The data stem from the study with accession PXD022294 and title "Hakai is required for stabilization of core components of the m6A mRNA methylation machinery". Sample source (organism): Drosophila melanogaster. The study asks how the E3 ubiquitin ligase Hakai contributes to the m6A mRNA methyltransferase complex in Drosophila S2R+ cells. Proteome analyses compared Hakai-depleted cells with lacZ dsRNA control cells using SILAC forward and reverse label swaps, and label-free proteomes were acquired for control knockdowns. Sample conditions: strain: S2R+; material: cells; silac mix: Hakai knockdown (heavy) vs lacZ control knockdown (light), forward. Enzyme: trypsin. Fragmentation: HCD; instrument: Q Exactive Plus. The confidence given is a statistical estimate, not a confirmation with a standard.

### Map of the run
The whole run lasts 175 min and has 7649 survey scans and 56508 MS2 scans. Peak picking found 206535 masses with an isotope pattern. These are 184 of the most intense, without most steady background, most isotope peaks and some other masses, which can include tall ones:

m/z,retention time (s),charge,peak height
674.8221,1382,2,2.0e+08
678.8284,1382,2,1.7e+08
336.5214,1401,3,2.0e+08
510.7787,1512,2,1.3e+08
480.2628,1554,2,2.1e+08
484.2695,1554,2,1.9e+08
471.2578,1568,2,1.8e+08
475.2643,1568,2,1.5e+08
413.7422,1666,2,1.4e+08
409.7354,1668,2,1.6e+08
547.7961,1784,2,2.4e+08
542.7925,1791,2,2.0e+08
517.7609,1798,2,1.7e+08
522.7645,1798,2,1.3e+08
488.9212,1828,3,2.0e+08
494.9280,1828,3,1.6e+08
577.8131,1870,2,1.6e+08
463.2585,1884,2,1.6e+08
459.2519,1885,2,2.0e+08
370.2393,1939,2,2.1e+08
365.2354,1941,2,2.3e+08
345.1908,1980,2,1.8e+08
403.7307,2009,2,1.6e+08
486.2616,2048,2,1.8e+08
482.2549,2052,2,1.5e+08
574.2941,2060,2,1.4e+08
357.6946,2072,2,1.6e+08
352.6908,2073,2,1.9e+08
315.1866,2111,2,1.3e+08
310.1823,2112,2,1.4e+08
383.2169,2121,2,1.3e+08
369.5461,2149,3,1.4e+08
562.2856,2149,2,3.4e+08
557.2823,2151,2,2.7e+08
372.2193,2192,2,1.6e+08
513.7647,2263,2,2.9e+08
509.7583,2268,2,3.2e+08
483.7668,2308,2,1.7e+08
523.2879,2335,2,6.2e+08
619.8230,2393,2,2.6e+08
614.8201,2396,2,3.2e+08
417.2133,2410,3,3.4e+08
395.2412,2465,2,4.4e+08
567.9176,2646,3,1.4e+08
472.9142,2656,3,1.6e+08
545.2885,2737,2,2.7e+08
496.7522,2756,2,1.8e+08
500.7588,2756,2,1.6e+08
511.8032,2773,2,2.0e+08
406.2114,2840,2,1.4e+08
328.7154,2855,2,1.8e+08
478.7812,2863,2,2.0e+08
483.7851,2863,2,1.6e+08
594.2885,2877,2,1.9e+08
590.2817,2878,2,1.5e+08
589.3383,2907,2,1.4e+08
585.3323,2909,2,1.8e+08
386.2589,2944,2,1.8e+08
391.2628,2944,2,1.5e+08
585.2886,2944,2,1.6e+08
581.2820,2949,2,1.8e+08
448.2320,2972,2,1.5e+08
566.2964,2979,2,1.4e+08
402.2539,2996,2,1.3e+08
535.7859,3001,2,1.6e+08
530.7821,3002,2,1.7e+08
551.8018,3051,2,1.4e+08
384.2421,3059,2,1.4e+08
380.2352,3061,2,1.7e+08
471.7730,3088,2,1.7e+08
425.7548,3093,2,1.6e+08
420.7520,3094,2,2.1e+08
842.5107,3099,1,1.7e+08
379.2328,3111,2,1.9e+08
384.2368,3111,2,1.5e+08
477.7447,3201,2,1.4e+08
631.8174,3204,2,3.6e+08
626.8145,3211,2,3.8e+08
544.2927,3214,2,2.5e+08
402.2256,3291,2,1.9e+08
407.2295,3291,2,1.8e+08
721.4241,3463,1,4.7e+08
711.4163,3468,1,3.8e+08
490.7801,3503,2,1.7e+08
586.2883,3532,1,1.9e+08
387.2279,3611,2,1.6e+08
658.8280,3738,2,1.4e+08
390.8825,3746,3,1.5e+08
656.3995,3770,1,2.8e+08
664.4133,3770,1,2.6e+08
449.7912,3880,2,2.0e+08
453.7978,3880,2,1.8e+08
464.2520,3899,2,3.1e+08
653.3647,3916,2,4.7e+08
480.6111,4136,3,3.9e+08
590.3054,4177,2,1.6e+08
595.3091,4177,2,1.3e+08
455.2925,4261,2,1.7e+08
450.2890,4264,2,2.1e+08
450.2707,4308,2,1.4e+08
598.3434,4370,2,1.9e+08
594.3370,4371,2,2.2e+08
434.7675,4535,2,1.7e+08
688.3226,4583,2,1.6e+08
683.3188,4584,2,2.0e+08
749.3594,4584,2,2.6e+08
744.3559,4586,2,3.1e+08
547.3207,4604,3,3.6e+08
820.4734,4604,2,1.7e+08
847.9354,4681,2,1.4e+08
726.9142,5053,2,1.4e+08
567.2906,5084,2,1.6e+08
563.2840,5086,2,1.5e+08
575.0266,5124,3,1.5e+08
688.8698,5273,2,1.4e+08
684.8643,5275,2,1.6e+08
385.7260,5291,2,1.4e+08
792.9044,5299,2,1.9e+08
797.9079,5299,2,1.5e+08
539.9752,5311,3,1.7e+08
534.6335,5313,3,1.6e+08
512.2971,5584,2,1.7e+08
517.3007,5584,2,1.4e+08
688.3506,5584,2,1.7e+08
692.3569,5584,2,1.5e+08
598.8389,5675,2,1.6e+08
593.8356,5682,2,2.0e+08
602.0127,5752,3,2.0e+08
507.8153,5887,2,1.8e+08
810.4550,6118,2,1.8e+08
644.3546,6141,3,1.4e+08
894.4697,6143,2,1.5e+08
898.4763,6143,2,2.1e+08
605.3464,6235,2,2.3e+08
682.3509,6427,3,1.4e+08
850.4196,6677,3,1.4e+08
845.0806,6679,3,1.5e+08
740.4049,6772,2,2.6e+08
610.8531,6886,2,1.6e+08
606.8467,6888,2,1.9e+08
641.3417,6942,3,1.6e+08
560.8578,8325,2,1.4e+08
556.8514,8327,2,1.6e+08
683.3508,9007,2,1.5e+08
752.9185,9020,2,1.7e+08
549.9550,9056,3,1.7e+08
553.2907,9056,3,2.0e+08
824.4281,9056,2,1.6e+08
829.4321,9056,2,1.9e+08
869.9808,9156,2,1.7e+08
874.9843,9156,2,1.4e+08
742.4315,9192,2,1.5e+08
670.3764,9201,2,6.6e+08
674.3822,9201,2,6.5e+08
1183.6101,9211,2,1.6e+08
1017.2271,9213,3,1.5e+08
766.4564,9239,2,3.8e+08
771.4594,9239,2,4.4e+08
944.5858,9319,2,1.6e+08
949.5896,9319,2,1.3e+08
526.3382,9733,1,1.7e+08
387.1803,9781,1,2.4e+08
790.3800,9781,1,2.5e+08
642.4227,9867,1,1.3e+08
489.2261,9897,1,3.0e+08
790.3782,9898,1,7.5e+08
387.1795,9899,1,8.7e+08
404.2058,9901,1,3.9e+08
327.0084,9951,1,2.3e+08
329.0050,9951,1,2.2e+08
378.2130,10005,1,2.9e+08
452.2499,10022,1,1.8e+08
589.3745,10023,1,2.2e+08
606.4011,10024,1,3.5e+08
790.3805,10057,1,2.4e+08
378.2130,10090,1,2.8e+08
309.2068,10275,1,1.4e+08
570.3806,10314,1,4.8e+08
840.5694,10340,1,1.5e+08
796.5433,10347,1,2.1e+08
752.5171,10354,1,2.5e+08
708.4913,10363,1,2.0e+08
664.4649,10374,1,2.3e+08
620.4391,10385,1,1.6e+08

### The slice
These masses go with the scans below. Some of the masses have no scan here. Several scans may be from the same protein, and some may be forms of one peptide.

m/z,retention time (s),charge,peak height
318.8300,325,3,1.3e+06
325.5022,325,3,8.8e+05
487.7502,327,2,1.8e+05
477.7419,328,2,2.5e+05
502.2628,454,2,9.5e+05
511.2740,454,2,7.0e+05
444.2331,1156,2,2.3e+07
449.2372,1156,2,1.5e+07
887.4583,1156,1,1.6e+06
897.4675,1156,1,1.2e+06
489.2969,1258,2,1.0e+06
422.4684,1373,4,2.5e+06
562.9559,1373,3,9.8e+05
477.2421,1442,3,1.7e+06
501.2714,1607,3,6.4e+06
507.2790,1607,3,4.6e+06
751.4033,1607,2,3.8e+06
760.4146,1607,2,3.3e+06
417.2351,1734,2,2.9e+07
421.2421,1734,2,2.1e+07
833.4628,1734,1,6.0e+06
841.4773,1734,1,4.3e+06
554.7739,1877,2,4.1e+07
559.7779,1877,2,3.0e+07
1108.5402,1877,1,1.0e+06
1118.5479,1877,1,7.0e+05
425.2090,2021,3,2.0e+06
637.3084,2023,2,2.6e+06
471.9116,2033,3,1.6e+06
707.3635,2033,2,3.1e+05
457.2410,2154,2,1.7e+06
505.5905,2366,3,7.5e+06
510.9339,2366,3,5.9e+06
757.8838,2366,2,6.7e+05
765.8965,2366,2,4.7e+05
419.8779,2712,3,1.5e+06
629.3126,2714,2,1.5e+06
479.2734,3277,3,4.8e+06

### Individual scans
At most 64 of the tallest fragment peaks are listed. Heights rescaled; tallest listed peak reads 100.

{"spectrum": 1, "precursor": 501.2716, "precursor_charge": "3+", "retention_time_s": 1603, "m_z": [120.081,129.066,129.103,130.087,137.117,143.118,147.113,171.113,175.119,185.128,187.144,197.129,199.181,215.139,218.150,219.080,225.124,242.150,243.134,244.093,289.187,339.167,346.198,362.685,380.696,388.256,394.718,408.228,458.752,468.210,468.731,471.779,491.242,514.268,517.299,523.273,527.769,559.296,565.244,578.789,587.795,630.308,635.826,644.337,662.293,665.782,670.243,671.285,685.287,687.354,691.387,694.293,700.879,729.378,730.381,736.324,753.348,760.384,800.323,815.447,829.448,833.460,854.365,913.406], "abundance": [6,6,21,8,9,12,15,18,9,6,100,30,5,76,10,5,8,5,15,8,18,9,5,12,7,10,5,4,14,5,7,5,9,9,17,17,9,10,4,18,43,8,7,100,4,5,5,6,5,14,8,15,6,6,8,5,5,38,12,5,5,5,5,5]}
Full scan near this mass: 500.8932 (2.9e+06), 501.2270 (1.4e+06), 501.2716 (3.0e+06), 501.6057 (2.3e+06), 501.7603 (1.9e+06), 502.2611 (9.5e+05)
Call: TLIEETKQQQQR
Estimated probability: 99%
Protein: ATPase family AAA domain-containing protein 3A homolog (bor, Q9VEX6)
Fragment matches: 175.119 -> y1; 187.144 -> a2; 197.129 -> b2-18; 215.139 -> b2; 225.124 -> internal IE-18; 243.134 -> internal IE; 408.228 -> b7^2; 458.752 -> y7^2; 514.268 -> y8-18^2; 523.273 -> y8^2; 527.769 -> b9-17^2; 559.296 -> y4; 578.789 -> y9-18^2; 587.795 -> y9^2; 635.826 -> y10-17^2; 644.337 -> y10^2; 687.354 -> b6; 700.879 -> y11^2; 815.447 -> b7

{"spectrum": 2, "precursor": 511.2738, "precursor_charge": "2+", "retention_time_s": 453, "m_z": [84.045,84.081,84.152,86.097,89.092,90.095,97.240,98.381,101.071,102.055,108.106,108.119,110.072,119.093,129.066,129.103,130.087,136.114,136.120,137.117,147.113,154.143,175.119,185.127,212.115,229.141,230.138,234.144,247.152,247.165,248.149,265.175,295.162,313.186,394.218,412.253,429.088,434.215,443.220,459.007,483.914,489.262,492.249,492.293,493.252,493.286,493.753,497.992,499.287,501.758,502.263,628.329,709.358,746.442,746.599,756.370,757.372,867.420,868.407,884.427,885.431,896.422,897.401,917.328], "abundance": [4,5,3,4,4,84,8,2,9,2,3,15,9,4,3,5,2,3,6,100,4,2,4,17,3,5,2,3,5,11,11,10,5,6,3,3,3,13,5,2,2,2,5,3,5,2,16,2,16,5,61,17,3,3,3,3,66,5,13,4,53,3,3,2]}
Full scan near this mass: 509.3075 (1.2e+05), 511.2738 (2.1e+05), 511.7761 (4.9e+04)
Call: K[Label:13C(6)15N(2)]QEESVQR[Label:13C(6)15N(4)]
Estimated probability: 99%
Protein: ATPase family AAA domain-containing protein 3A homolog (bor, Q9VEX6)
Fragment matches: 84.045 -> imm(E-18); 101.071 -> imm(Q); 102.055 -> imm(E); 185.127 -> y1; 247.165 -> b2-18; 248.149 -> b2-17; 265.175 -> b2; 313.186 -> y2; 394.218 -> b3; 412.253 -> y3; 434.215 -> y7-18^2; 443.220 -> y7^2; 499.287 -> y4; 502.263 -> p-18^2; 628.329 -> y5; 709.358 -> b6; 757.372 -> y6; 867.420 -> y7-18; 868.407 -> y7-17; 885.431 -> y7

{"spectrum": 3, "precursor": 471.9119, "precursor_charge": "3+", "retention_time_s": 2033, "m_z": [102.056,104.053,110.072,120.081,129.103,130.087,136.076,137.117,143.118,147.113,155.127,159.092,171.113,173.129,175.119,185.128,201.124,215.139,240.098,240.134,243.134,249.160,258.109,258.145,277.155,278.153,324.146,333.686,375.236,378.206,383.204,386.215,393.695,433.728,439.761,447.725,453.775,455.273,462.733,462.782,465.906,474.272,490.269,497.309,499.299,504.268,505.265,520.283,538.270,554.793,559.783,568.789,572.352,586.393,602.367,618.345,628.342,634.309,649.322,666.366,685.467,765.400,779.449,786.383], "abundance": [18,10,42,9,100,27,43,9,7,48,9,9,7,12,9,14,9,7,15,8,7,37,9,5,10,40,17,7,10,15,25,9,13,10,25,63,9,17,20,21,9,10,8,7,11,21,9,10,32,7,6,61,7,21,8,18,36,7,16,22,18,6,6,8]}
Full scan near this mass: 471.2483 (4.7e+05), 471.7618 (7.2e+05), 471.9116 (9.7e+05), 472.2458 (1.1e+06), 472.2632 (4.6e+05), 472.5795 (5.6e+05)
Call: RQTIEHEIEMK
Estimated probability: 99%
Protein: ATPase family AAA domain-containing protein 3A homolog (bor, Q9VEX6)
Fragment matches: 102.056 -> imm(E); 104.053 -> imm(M); 110.072 -> imm(H); 129.103 -> y1-18; 130.087 -> y1-17; 147.113 -> y1; 215.139 -> internal TI; 243.134 -> internal IE; 278.153 -> y2; 383.204 -> b6^2; 386.215 -> b3; 393.695 -> y6^2; 447.725 -> b7^2; 465.906 -> p-18^3; 499.299 -> b4; 504.268 -> b8^2; 520.283 -> y4; 559.783 -> b9-18^2; 568.789 -> b9^2; 628.342 -> b5; 634.309 -> b10^2; 649.322 -> y5; 765.400 -> b6; 786.383 -> y6

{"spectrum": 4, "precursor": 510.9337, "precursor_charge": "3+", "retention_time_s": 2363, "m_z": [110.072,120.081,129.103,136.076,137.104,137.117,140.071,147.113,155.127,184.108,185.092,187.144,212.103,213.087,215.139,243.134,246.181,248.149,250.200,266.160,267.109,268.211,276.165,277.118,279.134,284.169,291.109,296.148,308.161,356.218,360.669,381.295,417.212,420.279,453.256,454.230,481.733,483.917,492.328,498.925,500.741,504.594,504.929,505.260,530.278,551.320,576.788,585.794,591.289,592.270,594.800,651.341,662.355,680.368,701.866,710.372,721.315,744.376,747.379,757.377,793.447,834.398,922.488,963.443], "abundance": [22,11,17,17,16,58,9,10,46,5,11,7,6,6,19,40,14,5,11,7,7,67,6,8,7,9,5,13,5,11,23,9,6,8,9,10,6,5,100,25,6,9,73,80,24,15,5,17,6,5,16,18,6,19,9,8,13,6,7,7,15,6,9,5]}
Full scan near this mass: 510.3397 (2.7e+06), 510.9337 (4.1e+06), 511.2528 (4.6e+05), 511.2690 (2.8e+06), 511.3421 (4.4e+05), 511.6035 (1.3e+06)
Call: QTIEHEIEMK[Label:13C(6)15N(2)]EK[Label:13C(6)15N(2)]
Estimated probability: 99%
Protein: ATPase family AAA domain-containing protein 3A homolog (bor, Q9VEX6)
Fragment matches: 110.072 -> imm(H); 137.117 -> y1-18; 155.127 -> y1; 187.144 -> internal TI-28; 212.103 -> b2-18; 213.087 -> b2-17; 215.139 -> internal TI; 243.134 -> internal IE; 266.160 -> y2-18; 267.109 -> internal EH; 276.165 -> y4^2; 284.169 -> y2; 296.148 -> b5-18^2; 360.669 -> b6-18^2; 417.212 -> b7-18^2; 420.279 -> y3; 454.230 -> b4-18; 481.733 -> b8-18^2; 504.929 -> p-18^3; 505.260 -> p-17^3; 530.278 -> y8^2; 551.320 -> y4; 585.794 -> y9-18^2; 591.289 -> b5-18; 592.270 -> b5-17; 594.800 -> y9^2; 651.341 -> y10^2; 662.355 -> y5-18; 680.368 -> y5; 701.866 -> y11^2; 721.315 -> b6-17; 793.447 -> y6; 834.398 -> b7-17; 922.488 -> y7; 963.443 -> b8-17

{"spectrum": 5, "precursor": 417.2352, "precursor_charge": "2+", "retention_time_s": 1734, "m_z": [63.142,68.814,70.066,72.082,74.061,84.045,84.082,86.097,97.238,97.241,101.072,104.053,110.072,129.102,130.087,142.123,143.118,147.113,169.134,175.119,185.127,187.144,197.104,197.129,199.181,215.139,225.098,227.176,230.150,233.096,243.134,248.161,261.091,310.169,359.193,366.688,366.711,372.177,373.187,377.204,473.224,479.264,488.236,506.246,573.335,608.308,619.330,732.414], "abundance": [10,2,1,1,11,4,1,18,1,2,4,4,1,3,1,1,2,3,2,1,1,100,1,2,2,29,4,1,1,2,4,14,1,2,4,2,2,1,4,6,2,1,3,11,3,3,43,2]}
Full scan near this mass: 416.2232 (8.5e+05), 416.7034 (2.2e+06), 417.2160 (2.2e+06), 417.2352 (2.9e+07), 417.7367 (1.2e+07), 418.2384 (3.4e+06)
Relative to scan 1, the neutral mass is about 668.34 Da lighter. Shared peaks include scan 1's b2. Shifted by that mass, divided by the ion's charge: that scan's y10^2 to 310.169 (y5^2 here), y11^2 to 366.711 (y6^2 here).
Call: TLIEETK
Estimated probability: 99%
Protein: ATPase family AAA domain-containing protein 3A homolog (bor, Q9VEX6)
Fragment matches: 74.061 -> a1; 84.045 -> imm(E-18); 84.082 -> imm(K-17); 86.097 -> imm(L/I); 129.102 -> y1-18; 130.087 -> y1-17; 147.113 -> y1; 187.144 -> a2; 197.129 -> b2-18; 199.181 -> internal LI-28; 215.139 -> b2; 227.176 -> internal LI; 230.150 -> y2-18; 243.134 -> internal IE; 248.161 -> y2; 310.169 -> y5^2; 359.193 -> y3-18; 366.711 -> y6^2; 372.177 -> internal IEE; 377.204 -> y3; 473.224 -> internal IEET; 488.236 -> y4-18; 506.246 -> y4; 619.330 -> y5; 732.414 -> y6

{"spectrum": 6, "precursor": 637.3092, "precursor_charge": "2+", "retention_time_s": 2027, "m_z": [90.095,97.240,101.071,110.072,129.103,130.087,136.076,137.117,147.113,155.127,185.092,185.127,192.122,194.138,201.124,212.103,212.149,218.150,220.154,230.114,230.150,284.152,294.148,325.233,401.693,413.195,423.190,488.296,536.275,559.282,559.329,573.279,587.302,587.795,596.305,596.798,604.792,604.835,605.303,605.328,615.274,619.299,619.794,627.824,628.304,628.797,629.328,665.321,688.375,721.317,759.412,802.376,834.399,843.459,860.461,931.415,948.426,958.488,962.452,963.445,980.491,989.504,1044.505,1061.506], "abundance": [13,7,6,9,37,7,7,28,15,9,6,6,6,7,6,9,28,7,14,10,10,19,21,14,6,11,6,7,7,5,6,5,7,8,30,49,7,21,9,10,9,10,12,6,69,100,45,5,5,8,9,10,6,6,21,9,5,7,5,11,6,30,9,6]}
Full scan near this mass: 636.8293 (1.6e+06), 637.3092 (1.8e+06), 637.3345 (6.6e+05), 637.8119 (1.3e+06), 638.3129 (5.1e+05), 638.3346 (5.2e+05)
Compared with scan 4, this peptide measures about 257.18 Da lighter. Moved by the same mass, divided by the ion's charge: scan 4's y4 to 294.148 (y2 here), y5 to 423.190 (y3 here), y6 to 536.275 (y4 here), y7 to 665.321 (y5 here), y8^2 to 401.693 (y6^2 here).
Call: QTIEHEIEM[Oxidation]K
Estimated probability: 99%
Protein: ATPase family AAA domain-containing protein 3A homolog (bor, Q9VEX6)
Fragment matches: 101.071 -> a1; 110.072 -> imm(H); 129.103 -> y1-18; 130.087 -> y1-17; 147.113 -> y1; 212.103 -> b2-18; 230.114 -> b2; 230.150 -> y2-64; 294.148 -> y2; 401.693 -> y6^2; 423.190 -> y3; 536.275 -> y4; 573.279 -> y9^2; 628.304 -> p-18^2; 628.797 -> p-17^2; 665.321 -> y5; 721.317 -> b6-17; 802.376 -> y6; 834.399 -> b7-17; 931.415 -> y7; 962.452 -> b8-18; 963.445 -> b8-17; 1044.505 -> y8

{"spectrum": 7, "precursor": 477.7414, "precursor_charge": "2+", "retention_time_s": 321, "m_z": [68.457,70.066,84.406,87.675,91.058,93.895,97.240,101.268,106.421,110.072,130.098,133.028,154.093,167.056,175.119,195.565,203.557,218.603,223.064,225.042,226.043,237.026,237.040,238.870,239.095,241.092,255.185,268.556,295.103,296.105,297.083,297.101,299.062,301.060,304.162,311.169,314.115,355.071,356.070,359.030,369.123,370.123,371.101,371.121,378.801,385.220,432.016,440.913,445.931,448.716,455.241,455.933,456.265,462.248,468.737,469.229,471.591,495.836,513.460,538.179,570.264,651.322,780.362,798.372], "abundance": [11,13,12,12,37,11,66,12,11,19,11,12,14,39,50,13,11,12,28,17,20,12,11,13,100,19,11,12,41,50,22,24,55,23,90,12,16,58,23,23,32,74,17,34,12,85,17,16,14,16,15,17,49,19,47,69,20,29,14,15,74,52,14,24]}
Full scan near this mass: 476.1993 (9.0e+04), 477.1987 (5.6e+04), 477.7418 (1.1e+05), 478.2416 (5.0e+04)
Call: RIDHEER
Estimated probability: 85%
Protein: ATPase family AAA domain-containing protein 3A homolog (bor, Q9VEX6)
Fragment matches: 110.072 -> imm(H); 175.119 -> y1; 304.162 -> y2; 385.220 -> b3; 468.737 -> p-18^2; 469.229 -> p-17^2; 570.264 -> y4; 651.322 -> b5; 780.362 -> b6; 798.372 -> y6

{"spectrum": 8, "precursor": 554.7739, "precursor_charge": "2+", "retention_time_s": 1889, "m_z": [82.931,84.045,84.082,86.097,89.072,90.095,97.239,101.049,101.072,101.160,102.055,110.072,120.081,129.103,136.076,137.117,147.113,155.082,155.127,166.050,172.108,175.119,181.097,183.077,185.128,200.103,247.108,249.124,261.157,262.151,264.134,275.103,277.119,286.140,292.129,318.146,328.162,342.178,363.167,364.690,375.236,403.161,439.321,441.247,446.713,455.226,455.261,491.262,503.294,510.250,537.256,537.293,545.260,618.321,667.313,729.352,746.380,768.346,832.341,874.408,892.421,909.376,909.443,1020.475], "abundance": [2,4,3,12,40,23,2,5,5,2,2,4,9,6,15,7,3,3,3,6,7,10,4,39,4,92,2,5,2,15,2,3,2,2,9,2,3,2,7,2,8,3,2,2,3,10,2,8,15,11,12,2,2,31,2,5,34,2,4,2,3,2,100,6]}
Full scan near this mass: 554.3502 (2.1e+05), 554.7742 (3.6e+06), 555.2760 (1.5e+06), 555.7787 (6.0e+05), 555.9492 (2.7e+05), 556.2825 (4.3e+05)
Call: AQYQDQLSR
Estimated probability: 99%
Protein: ATPase family AAA domain-containing protein 3A homolog (bor, Q9VEX6)
Fragment matches: 84.045 -> imm(Q-17); 86.097 -> imm(L/I); 101.072 -> imm(Q); 136.076 -> imm(Y); 172.108 -> a2; 175.119 -> y1; 183.077 -> b2-17; 200.103 -> b2; 262.151 -> y2; 264.134 -> internal QY-28; 292.129 -> internal QY; 363.167 -> b3; 364.690 -> y6-18^2; 375.236 -> y3; 446.713 -> y7-17^2; 455.226 -> y7^2; 503.294 -> y4; 510.250 -> y8-18^2; 618.321 -> y5; 729.352 -> y6-17; 746.380 -> y6; 892.421 -> y7-17; 909.443 -> y7; 1020.475 -> y8-17

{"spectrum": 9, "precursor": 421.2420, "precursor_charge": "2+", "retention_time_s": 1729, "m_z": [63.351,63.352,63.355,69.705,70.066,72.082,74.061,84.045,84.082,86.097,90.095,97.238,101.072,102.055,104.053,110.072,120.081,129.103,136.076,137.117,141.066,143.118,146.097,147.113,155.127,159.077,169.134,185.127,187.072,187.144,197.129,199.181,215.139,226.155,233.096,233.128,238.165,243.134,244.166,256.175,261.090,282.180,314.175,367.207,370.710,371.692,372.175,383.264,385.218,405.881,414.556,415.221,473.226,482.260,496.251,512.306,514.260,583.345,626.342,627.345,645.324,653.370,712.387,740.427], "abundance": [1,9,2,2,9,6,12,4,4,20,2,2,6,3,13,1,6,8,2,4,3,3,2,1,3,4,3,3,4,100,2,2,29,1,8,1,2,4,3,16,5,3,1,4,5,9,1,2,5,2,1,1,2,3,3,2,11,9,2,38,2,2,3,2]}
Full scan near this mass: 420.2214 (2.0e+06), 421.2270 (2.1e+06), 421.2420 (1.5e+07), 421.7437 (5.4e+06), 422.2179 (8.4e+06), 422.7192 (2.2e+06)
Relative to scan 5, the neutral mass is about 8.01 Da heavier. Recurring here: that scan's b2. Moved by the same mass: scan 5's y1 to 155.127, y2 to 256.175, y3 to 385.218, y4 to 514.260, y5 to 627.345.
Call: TLIEETK[Label:13C(6)15N(2)]
Estimated probability: 99%
Protein: ATPase family AAA domain-containing protein 3A homolog (bor, Q9VEX6)
Fragment matches: 74.061 -> a1; 84.045 -> imm(E-18); 86.097 -> imm(L/I); 102.055 -> imm(E); 137.117 -> y1-18; 155.127 -> y1; 187.144 -> a2; 197.129 -> b2-18; 215.139 -> b2; 238.165 -> y2-18; 243.134 -> internal IE; 256.175 -> y2; 314.175 -> y5^2; 367.207 -> y3-18; 372.175 -> internal IEE; 385.218 -> y3; 473.226 -> internal IEET; 496.251 -> y4-18; 514.260 -> y4; 627.345 -> y5; 740.427 -> y6

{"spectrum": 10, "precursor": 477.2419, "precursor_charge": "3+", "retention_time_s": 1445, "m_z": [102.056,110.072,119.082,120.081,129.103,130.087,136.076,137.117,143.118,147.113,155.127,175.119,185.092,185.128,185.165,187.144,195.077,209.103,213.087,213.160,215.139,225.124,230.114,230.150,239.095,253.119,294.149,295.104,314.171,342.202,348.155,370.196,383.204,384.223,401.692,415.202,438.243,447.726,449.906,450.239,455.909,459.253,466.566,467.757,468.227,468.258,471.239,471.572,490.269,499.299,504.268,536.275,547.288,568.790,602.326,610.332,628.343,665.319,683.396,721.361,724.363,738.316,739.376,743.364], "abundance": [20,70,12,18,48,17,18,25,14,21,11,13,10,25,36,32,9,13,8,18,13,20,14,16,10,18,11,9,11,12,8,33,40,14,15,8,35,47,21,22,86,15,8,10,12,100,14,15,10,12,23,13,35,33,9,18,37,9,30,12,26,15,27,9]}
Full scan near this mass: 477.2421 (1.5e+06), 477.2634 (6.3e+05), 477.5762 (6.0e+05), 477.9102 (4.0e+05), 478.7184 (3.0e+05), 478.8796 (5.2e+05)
Relative to scan 3, this peptide measures about 15.99 Da heavier. Shared peaks include that scan's b4, b5, b6^2, b7^2, b8^2, b9^2 and y1. Shifted by that mass, divided by the ion's charge: that scan's y2 to 294.149, y4 to 536.275, y5 to 665.319, y6^2 to 401.692.
Call: RQTIEHEIEM[Oxidation]K
Estimated probability: 99%
Protein: ATPase family AAA domain-containing protein 3A homolog (bor, Q9VEX6)
Fragment matches: 102.056 -> imm(E); 110.072 -> imm(H); 129.103 -> y1-18; 130.087 -> y1-17; 147.113 -> y1; 230.150 -> y2-64; 294.149 -> y2; 383.204 -> b6^2; 401.692 -> y6^2; 447.726 -> b7^2; 455.909 -> p-64^3; 471.239 -> p-18^3; 471.572 -> p-17^3; 499.299 -> b4; 504.268 -> b8^2; 536.275 -> y4; 568.790 -> b9^2; 610.332 -> b5-18; 628.343 -> b5; 665.319 -> y5

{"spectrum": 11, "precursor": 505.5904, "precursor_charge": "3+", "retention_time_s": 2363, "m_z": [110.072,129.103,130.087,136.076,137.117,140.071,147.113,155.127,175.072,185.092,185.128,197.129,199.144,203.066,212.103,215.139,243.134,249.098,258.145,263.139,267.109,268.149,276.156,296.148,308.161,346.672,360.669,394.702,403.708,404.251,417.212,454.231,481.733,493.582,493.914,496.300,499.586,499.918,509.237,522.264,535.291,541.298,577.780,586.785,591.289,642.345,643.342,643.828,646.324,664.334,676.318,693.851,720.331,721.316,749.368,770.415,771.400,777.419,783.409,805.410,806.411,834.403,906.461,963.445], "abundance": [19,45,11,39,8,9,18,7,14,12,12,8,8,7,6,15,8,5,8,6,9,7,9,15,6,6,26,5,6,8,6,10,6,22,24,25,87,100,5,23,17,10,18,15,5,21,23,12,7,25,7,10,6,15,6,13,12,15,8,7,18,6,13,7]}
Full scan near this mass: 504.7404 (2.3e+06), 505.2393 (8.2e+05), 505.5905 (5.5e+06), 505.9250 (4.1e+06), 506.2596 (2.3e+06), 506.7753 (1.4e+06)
Against scan 4, this peptide measures about 16.03 Da lighter. Shifted by that mass, divided by the ion's charge: scan 4's y3 to 404.251, y4 to 535.291, y4^2 to 268.149, y5 to 664.334, y6 to 777.419.
Call: QTIEHEIEMKEK
Estimated probability: 99%
Protein: ATPase family AAA domain-containing protein 3A homolog (bor, Q9VEX6)
Fragment matches: 110.072 -> imm(H); 129.103 -> y1-18; 130.087 -> y1-17; 147.113 -> y1; 197.129 -> internal TI-18; 212.103 -> b2-18; 215.139 -> internal TI; 243.134 -> internal IE; 249.098 -> internal EH-18; 258.145 -> y2-18; 267.109 -> internal EH; 268.149 -> y4^2; 276.156 -> y2; 296.148 -> b5-18^2; 360.669 -> b6-18^2; 404.251 -> y3; 417.212 -> b7-18^2; 454.231 -> b4-18; 481.733 -> b8-18^2; 499.586 -> p-18^3; 499.918 -> p-17^3; 509.237 -> internal IEHE; 522.264 -> y8^2; 535.291 -> y4; 577.780 -> y9-18^2; 586.785 -> y9^2; 591.289 -> b5-18; 646.324 -> y5-18; 664.334 -> y5; 676.318 -> b11-17^2; 693.851 -> y11^2; 720.331 -> b6-18; 721.316 -> b6-17; 777.419 -> y6; 834.403 -> b7-17; 906.461 -> y7; 963.445 -> b8-17

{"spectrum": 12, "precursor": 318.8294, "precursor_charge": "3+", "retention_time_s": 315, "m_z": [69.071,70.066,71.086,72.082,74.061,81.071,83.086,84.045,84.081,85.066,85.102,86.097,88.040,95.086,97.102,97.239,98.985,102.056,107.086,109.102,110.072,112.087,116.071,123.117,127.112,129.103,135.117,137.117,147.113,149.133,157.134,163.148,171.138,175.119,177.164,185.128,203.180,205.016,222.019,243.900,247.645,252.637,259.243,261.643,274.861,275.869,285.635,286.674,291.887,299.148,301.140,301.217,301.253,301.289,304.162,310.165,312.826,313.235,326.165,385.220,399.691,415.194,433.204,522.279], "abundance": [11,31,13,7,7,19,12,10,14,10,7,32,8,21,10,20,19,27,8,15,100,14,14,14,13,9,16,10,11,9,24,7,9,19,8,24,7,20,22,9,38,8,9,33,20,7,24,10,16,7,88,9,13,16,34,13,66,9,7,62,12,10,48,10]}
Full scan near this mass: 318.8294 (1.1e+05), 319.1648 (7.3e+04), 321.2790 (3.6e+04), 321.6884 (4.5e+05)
Same neutral mass as scan 7, in a different charge state and at about the same time. The peaks in common include that scan's b3, y1 and y2.
Call: RIDHEER
Estimated probability: 98%
Protein: ATPase family AAA domain-containing protein 3A homolog (bor, Q9VEX6)
Fragment matches: 84.045 -> imm(E-18); 86.097 -> imm(L/I); 88.040 -> imm(D); 102.056 -> imm(E); 110.072 -> imm(H); 112.087 -> imm(R-17); 175.119 -> y1; 252.637 -> b4-18^2; 261.643 -> b4^2; 285.635 -> y4^2; 304.162 -> y2; 312.826 -> p-18^3; 326.165 -> b5^2; 385.220 -> b3; 399.691 -> y6^2; 415.194 -> y3-18; 433.204 -> y3; 522.279 -> b4

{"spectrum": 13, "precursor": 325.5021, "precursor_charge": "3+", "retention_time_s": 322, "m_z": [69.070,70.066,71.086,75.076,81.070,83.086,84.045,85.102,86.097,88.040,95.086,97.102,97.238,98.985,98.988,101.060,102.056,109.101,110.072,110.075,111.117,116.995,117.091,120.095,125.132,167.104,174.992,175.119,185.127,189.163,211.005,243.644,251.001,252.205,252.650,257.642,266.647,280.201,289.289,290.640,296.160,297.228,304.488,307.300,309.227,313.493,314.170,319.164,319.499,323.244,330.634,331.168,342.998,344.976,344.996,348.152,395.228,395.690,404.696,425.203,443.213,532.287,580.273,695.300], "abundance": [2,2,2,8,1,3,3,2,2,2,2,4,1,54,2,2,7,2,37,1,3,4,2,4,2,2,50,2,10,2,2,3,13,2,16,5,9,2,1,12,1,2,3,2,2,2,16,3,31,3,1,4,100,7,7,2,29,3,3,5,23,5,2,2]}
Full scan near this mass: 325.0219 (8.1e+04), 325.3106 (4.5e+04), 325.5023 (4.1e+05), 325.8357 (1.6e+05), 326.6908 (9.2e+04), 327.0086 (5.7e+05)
Call: R[Label:13C(6)15N(4)]IDHEER[Label:13C(6)15N(4)]
Estimated probability: 99%
Protein: ATPase family AAA domain-containing protein 3A homolog (bor, Q9VEX6)
Fragment matches: 84.045 -> imm(E-18); 86.097 -> imm(L/I); 88.040 -> imm(D); 102.056 -> imm(E); 110.072 -> imm(H); 185.127 -> y1; 252.205 -> a2; 257.642 -> b4-18^2; 266.647 -> b4^2; 280.201 -> b2; 290.640 -> y4^2; 296.160 -> y2-18; 314.170 -> y2; 319.499 -> p-18^3; 331.168 -> b5^2; 348.152 -> y5^2; 395.228 -> b3; 395.690 -> b6^2; 404.696 -> y6^2; 425.203 -> y3-18; 443.213 -> y3; 532.287 -> b4; 580.273 -> y4; 695.300 -> y5

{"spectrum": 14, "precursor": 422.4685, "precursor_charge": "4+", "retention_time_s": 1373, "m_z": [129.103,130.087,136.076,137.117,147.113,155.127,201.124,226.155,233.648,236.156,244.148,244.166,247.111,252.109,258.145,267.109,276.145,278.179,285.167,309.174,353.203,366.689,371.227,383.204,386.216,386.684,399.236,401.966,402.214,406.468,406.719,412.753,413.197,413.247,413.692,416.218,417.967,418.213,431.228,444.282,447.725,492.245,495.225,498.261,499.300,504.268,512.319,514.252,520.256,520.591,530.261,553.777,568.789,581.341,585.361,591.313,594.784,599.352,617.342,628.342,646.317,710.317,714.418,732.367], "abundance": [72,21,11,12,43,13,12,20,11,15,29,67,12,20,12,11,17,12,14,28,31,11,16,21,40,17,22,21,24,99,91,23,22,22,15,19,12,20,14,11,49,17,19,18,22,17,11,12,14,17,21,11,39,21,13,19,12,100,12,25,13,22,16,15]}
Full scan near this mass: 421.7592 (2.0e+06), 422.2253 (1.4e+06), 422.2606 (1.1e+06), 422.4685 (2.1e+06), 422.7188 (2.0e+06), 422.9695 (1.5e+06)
Relative to scan 10, this peptide measures about 257.14 Da heavier. Recurring here: that scan's b4, b5, b6^2, b7^2, b8^2, b9^2 and y1. Shifted by that mass, divided by the ion's charge: scan 10's y6^2 to 530.261 (y8^2 here).
Call: RQTIEHEIEM[Oxidation]KEK
Estimated probability: 99%
Protein: ATPase family AAA domain-containing protein 3A homolog (bor, Q9VEX6)
Fragment matches: 129.103 -> y1-18; 130.087 -> y1-17; 147.113 -> y1; 244.148 -> y4-64^2; 258.145 -> y2-18; 276.145 -> y4^2; 285.167 -> b2; 383.204 -> b6^2; 386.216 -> b3; 406.468 -> p-64^4; 406.719 -> p-64^4+i; 417.967 -> p-18^4; 418.213 -> p-17^4; 447.725 -> b7^2; 498.261 -> y8-64^2; 499.300 -> b4; 504.268 -> b8^2; 514.252 -> b12^3; 530.261 -> y8^2; 568.789 -> b9^2; 594.784 -> y9^2; 628.342 -> b5

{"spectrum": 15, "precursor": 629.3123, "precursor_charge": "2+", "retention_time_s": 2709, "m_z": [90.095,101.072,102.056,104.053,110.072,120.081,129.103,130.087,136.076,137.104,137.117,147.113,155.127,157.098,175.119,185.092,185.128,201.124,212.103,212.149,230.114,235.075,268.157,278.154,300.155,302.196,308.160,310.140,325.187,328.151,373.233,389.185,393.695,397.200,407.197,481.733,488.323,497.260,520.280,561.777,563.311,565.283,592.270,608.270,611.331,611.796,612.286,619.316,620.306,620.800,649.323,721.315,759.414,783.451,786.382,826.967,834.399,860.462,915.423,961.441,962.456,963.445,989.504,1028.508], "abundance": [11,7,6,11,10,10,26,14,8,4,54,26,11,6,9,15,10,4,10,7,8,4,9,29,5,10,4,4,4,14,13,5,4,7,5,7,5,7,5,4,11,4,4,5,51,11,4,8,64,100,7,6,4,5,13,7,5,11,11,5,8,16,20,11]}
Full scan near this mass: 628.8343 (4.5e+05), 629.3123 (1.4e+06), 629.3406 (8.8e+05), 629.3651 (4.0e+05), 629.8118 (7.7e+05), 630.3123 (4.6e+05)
Relative to scan 6, this peptide measures about 15.99 Da lighter. Shared peaks include that scan's b2 and y1. Shifted by that mass: scan 6's y2 to 278.154, y3 to 407.197, y4 to 520.280, y5 to 649.323, y6 to 786.382.
Call: QTIEHEIEMK
Estimated probability: 99%
Protein: ATPase family AAA domain-containing protein 3A homolog (bor, Q9VEX6)
Fragment matches: 101.072 -> a1; 102.056 -> imm(E); 104.053 -> imm(M); 110.072 -> imm(H); 129.103 -> y1-18; 130.087 -> y1-17; 147.113 -> y1; 212.103 -> b2-18; 230.114 -> b2; 278.154 -> y2; 325.187 -> b3-18; 389.185 -> y3-18; 393.695 -> y6^2; 407.197 -> y3; 481.733 -> b8-18^2; 520.280 -> y4; 565.283 -> y9^2; 592.270 -> b5-17; 620.306 -> p-18^2; 620.800 -> p-17^2; 649.323 -> y5; 721.315 -> b6-17; 786.382 -> y6; 834.399 -> b7-17; 915.423 -> y7; 962.456 -> b8-18; 963.445 -> b8-17; 1028.508 -> y8

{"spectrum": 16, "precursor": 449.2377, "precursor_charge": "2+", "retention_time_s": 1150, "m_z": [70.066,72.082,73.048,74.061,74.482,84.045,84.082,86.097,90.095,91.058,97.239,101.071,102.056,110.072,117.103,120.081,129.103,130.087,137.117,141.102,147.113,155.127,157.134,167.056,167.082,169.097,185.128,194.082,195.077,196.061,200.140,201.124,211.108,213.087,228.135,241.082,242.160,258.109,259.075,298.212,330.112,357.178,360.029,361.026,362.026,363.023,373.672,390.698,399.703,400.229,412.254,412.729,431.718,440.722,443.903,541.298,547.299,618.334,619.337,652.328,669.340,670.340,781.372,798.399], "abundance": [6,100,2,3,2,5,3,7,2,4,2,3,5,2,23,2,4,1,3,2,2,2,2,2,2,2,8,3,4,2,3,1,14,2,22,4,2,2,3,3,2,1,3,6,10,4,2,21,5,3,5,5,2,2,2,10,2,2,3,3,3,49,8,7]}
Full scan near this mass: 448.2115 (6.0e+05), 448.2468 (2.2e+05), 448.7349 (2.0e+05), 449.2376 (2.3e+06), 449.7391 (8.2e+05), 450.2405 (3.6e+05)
Call: VQEENLR[Label:13C(6)15N(4)]
Estimated probability: 99%
Protein: ATPase family AAA domain-containing protein 3A homolog (bor, Q9VEX6)
Fragment matches: 72.082 -> imm(V); 84.045 -> imm(E-18); 86.097 -> imm(L/I); 101.071 -> imm(Q); 102.056 -> imm(E); 185.128 -> y1; 200.140 -> a2; 211.108 -> b2-17; 228.135 -> b2; 258.109 -> internal QE; 298.212 -> y2; 357.178 -> b3; 390.698 -> y6-18^2; 399.703 -> y6^2; 412.254 -> y3; 440.722 -> p-17^2; 541.298 -> y4; 652.328 -> y5-18; 670.340 -> y5; 781.372 -> y6-17; 798.399 -> y6

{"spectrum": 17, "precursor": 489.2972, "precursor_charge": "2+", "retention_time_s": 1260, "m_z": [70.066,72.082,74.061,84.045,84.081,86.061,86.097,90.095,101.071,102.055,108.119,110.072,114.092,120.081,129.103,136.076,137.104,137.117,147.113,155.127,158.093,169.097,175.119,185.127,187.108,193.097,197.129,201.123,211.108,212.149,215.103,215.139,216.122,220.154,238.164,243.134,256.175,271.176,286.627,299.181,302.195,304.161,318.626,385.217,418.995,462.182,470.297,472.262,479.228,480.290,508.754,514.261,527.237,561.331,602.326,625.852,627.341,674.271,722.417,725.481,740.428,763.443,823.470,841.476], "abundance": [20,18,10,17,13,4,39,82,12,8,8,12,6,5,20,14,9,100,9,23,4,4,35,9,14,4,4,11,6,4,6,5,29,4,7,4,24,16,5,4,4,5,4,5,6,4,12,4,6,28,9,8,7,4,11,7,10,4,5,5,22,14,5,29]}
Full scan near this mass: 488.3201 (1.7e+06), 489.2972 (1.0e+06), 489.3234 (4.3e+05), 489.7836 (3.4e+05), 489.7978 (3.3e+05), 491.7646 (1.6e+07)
Relative to scan 9, the neutral mass is about 136.11 Da heavier. The peaks in common include that scan's y1, y2, y3, y4, y5 and y6.
Call: K[Label:13C(6)15N(2)]TLIEETK[Label:13C(6)15N(2)]
Estimated probability: 99%
Protein: ATPase family AAA domain-containing protein 3A homolog (bor, Q9VEX6)
Fragment matches: 74.061 -> imm(T); 84.045 -> imm(E-18); 86.097 -> imm(L/I); 102.055 -> imm(E); 137.117 -> y1-18; 155.127 -> y1; 220.154 -> b2-18; 238.164 -> b2; 256.175 -> y2; 385.217 -> y3; 480.290 -> p-18^2; 514.261 -> y4; 627.341 -> y5; 722.417 -> b6; 740.428 -> y6; 823.470 -> b7; 841.476 -> y7

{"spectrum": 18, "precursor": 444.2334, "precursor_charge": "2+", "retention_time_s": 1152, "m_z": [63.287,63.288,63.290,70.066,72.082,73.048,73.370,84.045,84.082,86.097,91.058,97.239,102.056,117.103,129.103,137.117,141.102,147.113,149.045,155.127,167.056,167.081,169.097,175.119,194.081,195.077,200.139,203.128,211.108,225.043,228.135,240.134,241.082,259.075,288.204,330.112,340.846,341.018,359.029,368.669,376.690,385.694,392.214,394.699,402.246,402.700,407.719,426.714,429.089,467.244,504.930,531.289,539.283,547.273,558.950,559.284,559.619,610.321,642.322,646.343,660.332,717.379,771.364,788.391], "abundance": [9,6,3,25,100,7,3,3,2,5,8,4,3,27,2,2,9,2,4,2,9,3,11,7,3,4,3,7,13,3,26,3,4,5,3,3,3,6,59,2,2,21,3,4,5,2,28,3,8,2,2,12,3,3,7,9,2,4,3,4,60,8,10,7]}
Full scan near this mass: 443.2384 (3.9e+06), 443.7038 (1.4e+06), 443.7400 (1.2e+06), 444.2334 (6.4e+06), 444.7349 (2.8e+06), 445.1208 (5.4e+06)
Relative to scan 16, this peptide measures about 10.01 Da lighter. The peaks in common include that scan's b2. Shifted by that mass: scan 16's y1 to 175.119, y2 to 288.204, y3 to 402.246, y4 to 531.289, y5 to 660.332.
Call: VQEENLR
Estimated probability: 99%
Protein: ATPase family AAA domain-containing protein 3A homolog (bor, Q9VEX6)
Fragment matches: 72.082 -> imm(V); 84.045 -> imm(E-18); 86.097 -> imm(L/I); 102.056 -> imm(E); 175.119 -> y1; 200.139 -> a2; 211.108 -> b2-17; 228.135 -> b2; 288.204 -> y2; 385.694 -> y6-18^2; 394.699 -> y6^2; 402.246 -> y3; 531.289 -> y4; 642.322 -> y5-18; 660.332 -> y5; 771.364 -> y6-17; 788.391 -> y6

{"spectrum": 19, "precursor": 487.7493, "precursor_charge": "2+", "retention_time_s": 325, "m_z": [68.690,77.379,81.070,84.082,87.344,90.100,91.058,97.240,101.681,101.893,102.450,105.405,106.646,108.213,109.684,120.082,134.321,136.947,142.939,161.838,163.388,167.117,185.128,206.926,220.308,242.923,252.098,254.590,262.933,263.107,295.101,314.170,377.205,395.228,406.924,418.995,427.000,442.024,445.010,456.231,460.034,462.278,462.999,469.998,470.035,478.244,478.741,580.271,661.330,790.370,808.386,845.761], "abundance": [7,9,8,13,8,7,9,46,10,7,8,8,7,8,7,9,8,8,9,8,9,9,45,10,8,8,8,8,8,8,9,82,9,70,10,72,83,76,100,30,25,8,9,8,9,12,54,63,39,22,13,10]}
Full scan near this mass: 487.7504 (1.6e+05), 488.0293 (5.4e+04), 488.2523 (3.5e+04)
The same neutral mass as scan 13, at another charge and at about the same time. Shared peaks include scan 13's b3, y1, y2 and y4.
Call: R[Label:13C(6)15N(4)]IDHEER[Label:13C(6)15N(4)]
Estimated probability: 95%
Protein: ATPase family AAA domain-containing protein 3A homolog (bor, Q9VEX6)
Fragment matches: 167.117 -> y1-18; 185.128 -> y1; 314.170 -> y2; 395.228 -> b3; 478.741 -> p-18^2; 580.271 -> y4; 661.330 -> b5; 790.370 -> b6; 808.386 -> y6

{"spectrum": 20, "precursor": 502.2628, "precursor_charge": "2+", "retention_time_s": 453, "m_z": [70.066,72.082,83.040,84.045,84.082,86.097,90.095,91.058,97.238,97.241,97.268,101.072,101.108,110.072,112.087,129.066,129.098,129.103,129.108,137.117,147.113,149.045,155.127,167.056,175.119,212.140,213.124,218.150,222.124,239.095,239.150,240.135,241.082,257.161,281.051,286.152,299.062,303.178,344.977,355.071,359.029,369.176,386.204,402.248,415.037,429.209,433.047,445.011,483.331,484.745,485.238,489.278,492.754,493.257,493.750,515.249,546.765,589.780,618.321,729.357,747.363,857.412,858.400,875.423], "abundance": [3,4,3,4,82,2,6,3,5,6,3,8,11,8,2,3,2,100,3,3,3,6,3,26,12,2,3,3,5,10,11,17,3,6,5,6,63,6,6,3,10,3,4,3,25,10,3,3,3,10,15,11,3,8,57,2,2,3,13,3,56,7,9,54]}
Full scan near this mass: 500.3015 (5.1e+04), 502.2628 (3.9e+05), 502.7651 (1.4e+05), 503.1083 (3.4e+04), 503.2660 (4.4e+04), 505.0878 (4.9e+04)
Call: KQEESVQR
Estimated probability: 99%
Protein: ATPase family AAA domain-containing protein 3A homolog (bor, Q9VEX6)
Fragment matches: 72.082 -> imm(V); 84.045 -> imm(E-18); 84.082 -> imm(K-17); 101.072 -> imm(Q); 101.108 -> a1; 112.087 -> imm(R-17); 175.119 -> y1; 239.150 -> b2-18; 240.135 -> b2-17; 257.161 -> b2; 286.152 -> y2-17; 303.178 -> y2; 369.176 -> b3-17; 386.204 -> b3; 402.248 -> y3; 429.209 -> y7-18^2; 489.278 -> y4; 493.257 -> p-18^2; 493.750 -> p-17^2; 515.249 -> b4; 618.321 -> y5; 729.357 -> y6-18; 747.363 -> y6; 857.412 -> y7-18; 858.400 -> y7-17; 875.423 -> y7

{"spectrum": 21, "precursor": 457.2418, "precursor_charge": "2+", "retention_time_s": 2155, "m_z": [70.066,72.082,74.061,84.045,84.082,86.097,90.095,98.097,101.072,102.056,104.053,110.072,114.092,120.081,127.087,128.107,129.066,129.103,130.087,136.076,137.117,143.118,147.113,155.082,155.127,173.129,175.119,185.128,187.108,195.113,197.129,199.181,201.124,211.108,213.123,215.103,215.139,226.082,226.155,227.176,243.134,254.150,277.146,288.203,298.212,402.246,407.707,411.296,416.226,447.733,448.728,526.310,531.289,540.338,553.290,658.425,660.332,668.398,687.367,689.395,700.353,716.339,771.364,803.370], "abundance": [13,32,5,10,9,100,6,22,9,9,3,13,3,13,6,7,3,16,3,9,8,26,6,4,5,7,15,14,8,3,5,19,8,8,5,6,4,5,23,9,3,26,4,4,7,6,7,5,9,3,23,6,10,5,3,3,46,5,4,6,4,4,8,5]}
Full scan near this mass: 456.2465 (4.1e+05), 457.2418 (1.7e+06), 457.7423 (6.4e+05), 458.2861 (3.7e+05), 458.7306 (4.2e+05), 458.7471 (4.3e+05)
Relative to scan 18, the neutral mass is about 26.02 Da heavier. Shared peaks include scan 18's y1, y2, y3, y4 and y5. Shifted by that mass: that scan's b2 to 254.150.
Call: [Delta:H(2)C(2)]-VQEENLR
Estimated probability: 85%
Protein: ATPase family AAA domain-containing protein 3A homolog (bor, Q9VEX6)
Fragment matches: 72.082 -> imm(V); 84.045 -> imm(E-18); 86.097 -> imm(L/I); 98.097 -> a1; 101.072 -> imm(Q); 102.056 -> imm(E); 175.119 -> y1; 226.155 -> a2; 254.150 -> b2; 288.203 -> y2; 402.246 -> y3; 448.728 -> p-17^2; 531.289 -> y4; 660.332 -> y5; 771.364 -> y6-17

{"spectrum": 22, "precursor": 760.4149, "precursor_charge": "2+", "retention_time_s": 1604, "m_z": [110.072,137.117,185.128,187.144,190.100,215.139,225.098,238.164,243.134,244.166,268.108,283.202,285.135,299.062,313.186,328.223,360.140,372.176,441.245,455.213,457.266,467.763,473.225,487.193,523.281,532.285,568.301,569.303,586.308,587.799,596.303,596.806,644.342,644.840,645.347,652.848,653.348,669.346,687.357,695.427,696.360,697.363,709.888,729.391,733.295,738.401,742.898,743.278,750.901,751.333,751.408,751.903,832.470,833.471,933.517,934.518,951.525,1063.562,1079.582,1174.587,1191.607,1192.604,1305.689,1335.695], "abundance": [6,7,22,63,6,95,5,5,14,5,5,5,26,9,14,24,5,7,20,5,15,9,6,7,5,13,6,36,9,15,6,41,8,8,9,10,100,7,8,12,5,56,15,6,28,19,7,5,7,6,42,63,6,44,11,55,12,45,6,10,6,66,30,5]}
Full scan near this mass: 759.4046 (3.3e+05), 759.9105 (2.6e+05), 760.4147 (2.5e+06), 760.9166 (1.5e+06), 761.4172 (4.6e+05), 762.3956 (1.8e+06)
Against scan 1, this peptide measures about 18.02 Da heavier. The peaks in common include scan 1's b2 and b6. Shifted by that mass, divided by the ion's charge: that scan's y7^2 to 467.763, y8^2 to 532.285, y9^2 to 596.806, y10^2 to 653.348, y11^2 to 709.888.
Call: TLIEETK[Label:13C(6)15N(2)]QQQQR[Label:13C(6)15N(4)]
Estimated probability: 99%
Protein: ATPase family AAA domain-containing protein 3A homolog (bor, Q9VEX6)
Fragment matches: 185.128 -> y1; 187.144 -> a2; 215.139 -> b2; 238.164 -> internal TK[Label:13C(6)15N(2)]; 243.134 -> internal IE; 313.186 -> y2; 328.223 -> b3; 360.140 -> internal EET; 372.176 -> internal IEE; 441.245 -> y3; 457.266 -> b4; 467.763 -> y7^2; 473.225 -> internal IEET; 523.281 -> y8-18^2; 532.285 -> y8^2; 568.301 -> b5-18; 569.303 -> y4; 586.308 -> b5; 587.799 -> y9-18^2; 596.806 -> y9^2; 644.342 -> y10-18^2; 644.840 -> y10-17^2; 645.347 -> y10-17^2+i; 653.348 -> y10^2; 669.346 -> b6-18; 687.357 -> b6; 697.363 -> y5; 709.888 -> y11^2; 751.408 -> p-18^2; 751.903 -> p-17^2; 833.471 -> y6; 933.517 -> b8-18; 934.518 -> y7; 951.525 -> b8; 1063.562 -> y8; 1079.582 -> b9; 1174.587 -> y9-18; 1192.604 -> y9; 1305.689 -> y10; 1335.695 -> b11

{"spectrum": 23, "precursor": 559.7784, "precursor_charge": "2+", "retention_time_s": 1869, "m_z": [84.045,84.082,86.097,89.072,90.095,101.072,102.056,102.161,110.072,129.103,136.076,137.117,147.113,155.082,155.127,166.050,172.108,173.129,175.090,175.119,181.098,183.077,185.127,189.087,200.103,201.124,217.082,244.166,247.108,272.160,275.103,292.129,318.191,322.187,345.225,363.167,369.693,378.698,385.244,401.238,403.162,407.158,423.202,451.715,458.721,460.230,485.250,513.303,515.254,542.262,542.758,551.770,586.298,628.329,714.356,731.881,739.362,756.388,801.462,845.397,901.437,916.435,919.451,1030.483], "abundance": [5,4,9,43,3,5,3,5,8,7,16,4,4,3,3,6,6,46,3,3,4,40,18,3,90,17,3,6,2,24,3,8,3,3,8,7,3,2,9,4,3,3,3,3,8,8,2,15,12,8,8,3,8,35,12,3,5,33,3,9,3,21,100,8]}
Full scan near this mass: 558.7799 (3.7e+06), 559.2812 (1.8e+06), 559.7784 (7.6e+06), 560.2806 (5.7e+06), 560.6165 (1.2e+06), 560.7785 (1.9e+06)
Compared with scan 8, this peptide measures about 10.01 Da heavier. The peaks in common include scan 8's b2 and b3. Moved by the same mass: scan 8's y1 to 185.127, y2 to 272.160, y3 to 385.244, y4 to 513.303, y5 to 628.329.
Call: AQYQDQLSR[Label:13C(6)15N(4)]
Estimated probability: 99%
Protein: ATPase family AAA domain-containing protein 3A homolog (bor, Q9VEX6)
Fragment matches: 84.045 -> imm(Q-17); 86.097 -> imm(L/I); 101.072 -> imm(Q); 136.076 -> imm(Y); 172.108 -> a2; 173.129 -> internal LS-28; 183.077 -> b2-17; 185.127 -> y1; 200.103 -> b2; 201.124 -> internal LS; 272.160 -> y2; 292.129 -> internal QY; 363.167 -> b3; 369.693 -> y6-18^2; 378.698 -> y6^2; 385.244 -> y3; 407.158 -> internal YQD; 451.715 -> y7-17^2; 460.230 -> y7^2; 513.303 -> y4; 515.254 -> y8-18^2; 628.329 -> y5; 739.362 -> y6-17; 756.388 -> y6; 901.437 -> y7-18; 919.451 -> y7; 1030.483 -> y8-17

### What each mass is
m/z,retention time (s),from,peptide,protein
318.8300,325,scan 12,RIDHEER,bor
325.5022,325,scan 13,R[Label:13C(6)15N(4)]IDHEER[Label:13C(6)15N(4)],bor
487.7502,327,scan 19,R[Label:13C(6)15N(4)]IDHEER[Label:13C(6)15N(4)],bor
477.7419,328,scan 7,RIDHEER,bor
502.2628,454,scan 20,KQEESVQR,bor
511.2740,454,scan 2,K[Label:13C(6)15N(2)]QEESVQR[Label:13C(6)15N(4)],bor
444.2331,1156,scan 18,VQEENLR,bor
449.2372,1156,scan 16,VQEENLR[Label:13C(6)15N(4)],bor
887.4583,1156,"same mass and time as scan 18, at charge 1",VQEENLR,bor
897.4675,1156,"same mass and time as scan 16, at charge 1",VQEENLR[Label:13C(6)15N(4)],bor
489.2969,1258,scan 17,K[Label:13C(6)15N(2)]TLIEETK[Label:13C(6)15N(2)],bor
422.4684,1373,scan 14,RQTIEHEIEM[Oxidation]KEK,bor
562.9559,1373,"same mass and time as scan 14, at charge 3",RQTIEHEIEM[Oxidation]KEK,bor
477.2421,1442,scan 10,RQTIEHEIEM[Oxidation]K,bor
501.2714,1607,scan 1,TLIEETKQQQQR,bor
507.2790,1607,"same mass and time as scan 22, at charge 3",TLIEETK[Label:13C(6)15N(2)]QQQQR[Label:13C(6)15N(4)],bor
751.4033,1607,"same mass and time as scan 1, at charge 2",TLIEETKQQQQR,bor
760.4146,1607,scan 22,TLIEETK[Label:13C(6)15N(2)]QQQQR[Label:13C(6)15N(4)],bor
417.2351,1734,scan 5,TLIEETK,bor
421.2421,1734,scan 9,TLIEETK[Label:13C(6)15N(2)],bor
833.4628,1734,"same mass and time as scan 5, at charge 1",TLIEETK,bor
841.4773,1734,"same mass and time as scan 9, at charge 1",TLIEETK[Label:13C(6)15N(2)],bor
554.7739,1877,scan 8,AQYQDQLSR,bor
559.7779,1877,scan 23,AQYQDQLSR[Label:13C(6)15N(4)],bor
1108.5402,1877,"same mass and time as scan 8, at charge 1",AQYQDQLSR,bor
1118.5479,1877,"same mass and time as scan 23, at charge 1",AQYQDQLSR[Label:13C(6)15N(4)],bor
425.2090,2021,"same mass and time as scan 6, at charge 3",QTIEHEIEM[Oxidation]K,bor
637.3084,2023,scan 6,QTIEHEIEM[Oxidation]K,bor
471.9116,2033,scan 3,RQTIEHEIEMK,bor
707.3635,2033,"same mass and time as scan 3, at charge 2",RQTIEHEIEMK,bor
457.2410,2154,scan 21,[Delta:H(2)C(2)]-VQEENLR,bor
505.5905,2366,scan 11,QTIEHEIEMKEK,bor
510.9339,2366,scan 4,QTIEHEIEMK[Label:13C(6)15N(2)]EK[Label:13C(6)15N(2)],bor
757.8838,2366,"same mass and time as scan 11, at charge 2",QTIEHEIEMKEK,bor
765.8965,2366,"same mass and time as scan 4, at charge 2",QTIEHEIEMK[Label:13C(6)15N(2)]EK[Label:13C(6)15N(2)],bor
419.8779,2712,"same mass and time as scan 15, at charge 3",QTIEHEIEMK,bor
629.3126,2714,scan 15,QTIEHEIEMK,bor
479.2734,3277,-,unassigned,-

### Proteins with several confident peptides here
- Scans 1, 2, 3, 4, 5, 6, 7, 8, 9, 10, 11, 12, 13, 14, 15, 16, 17, 18, 19, 20, 21, 22 and 23: 11 peptides of ATPase family AAA domain-containing protein 3A homolog (bor, Q9VEX6). These scans cover residues 115-121, 123-144, 157-171 and 177-189 of its 604 residues.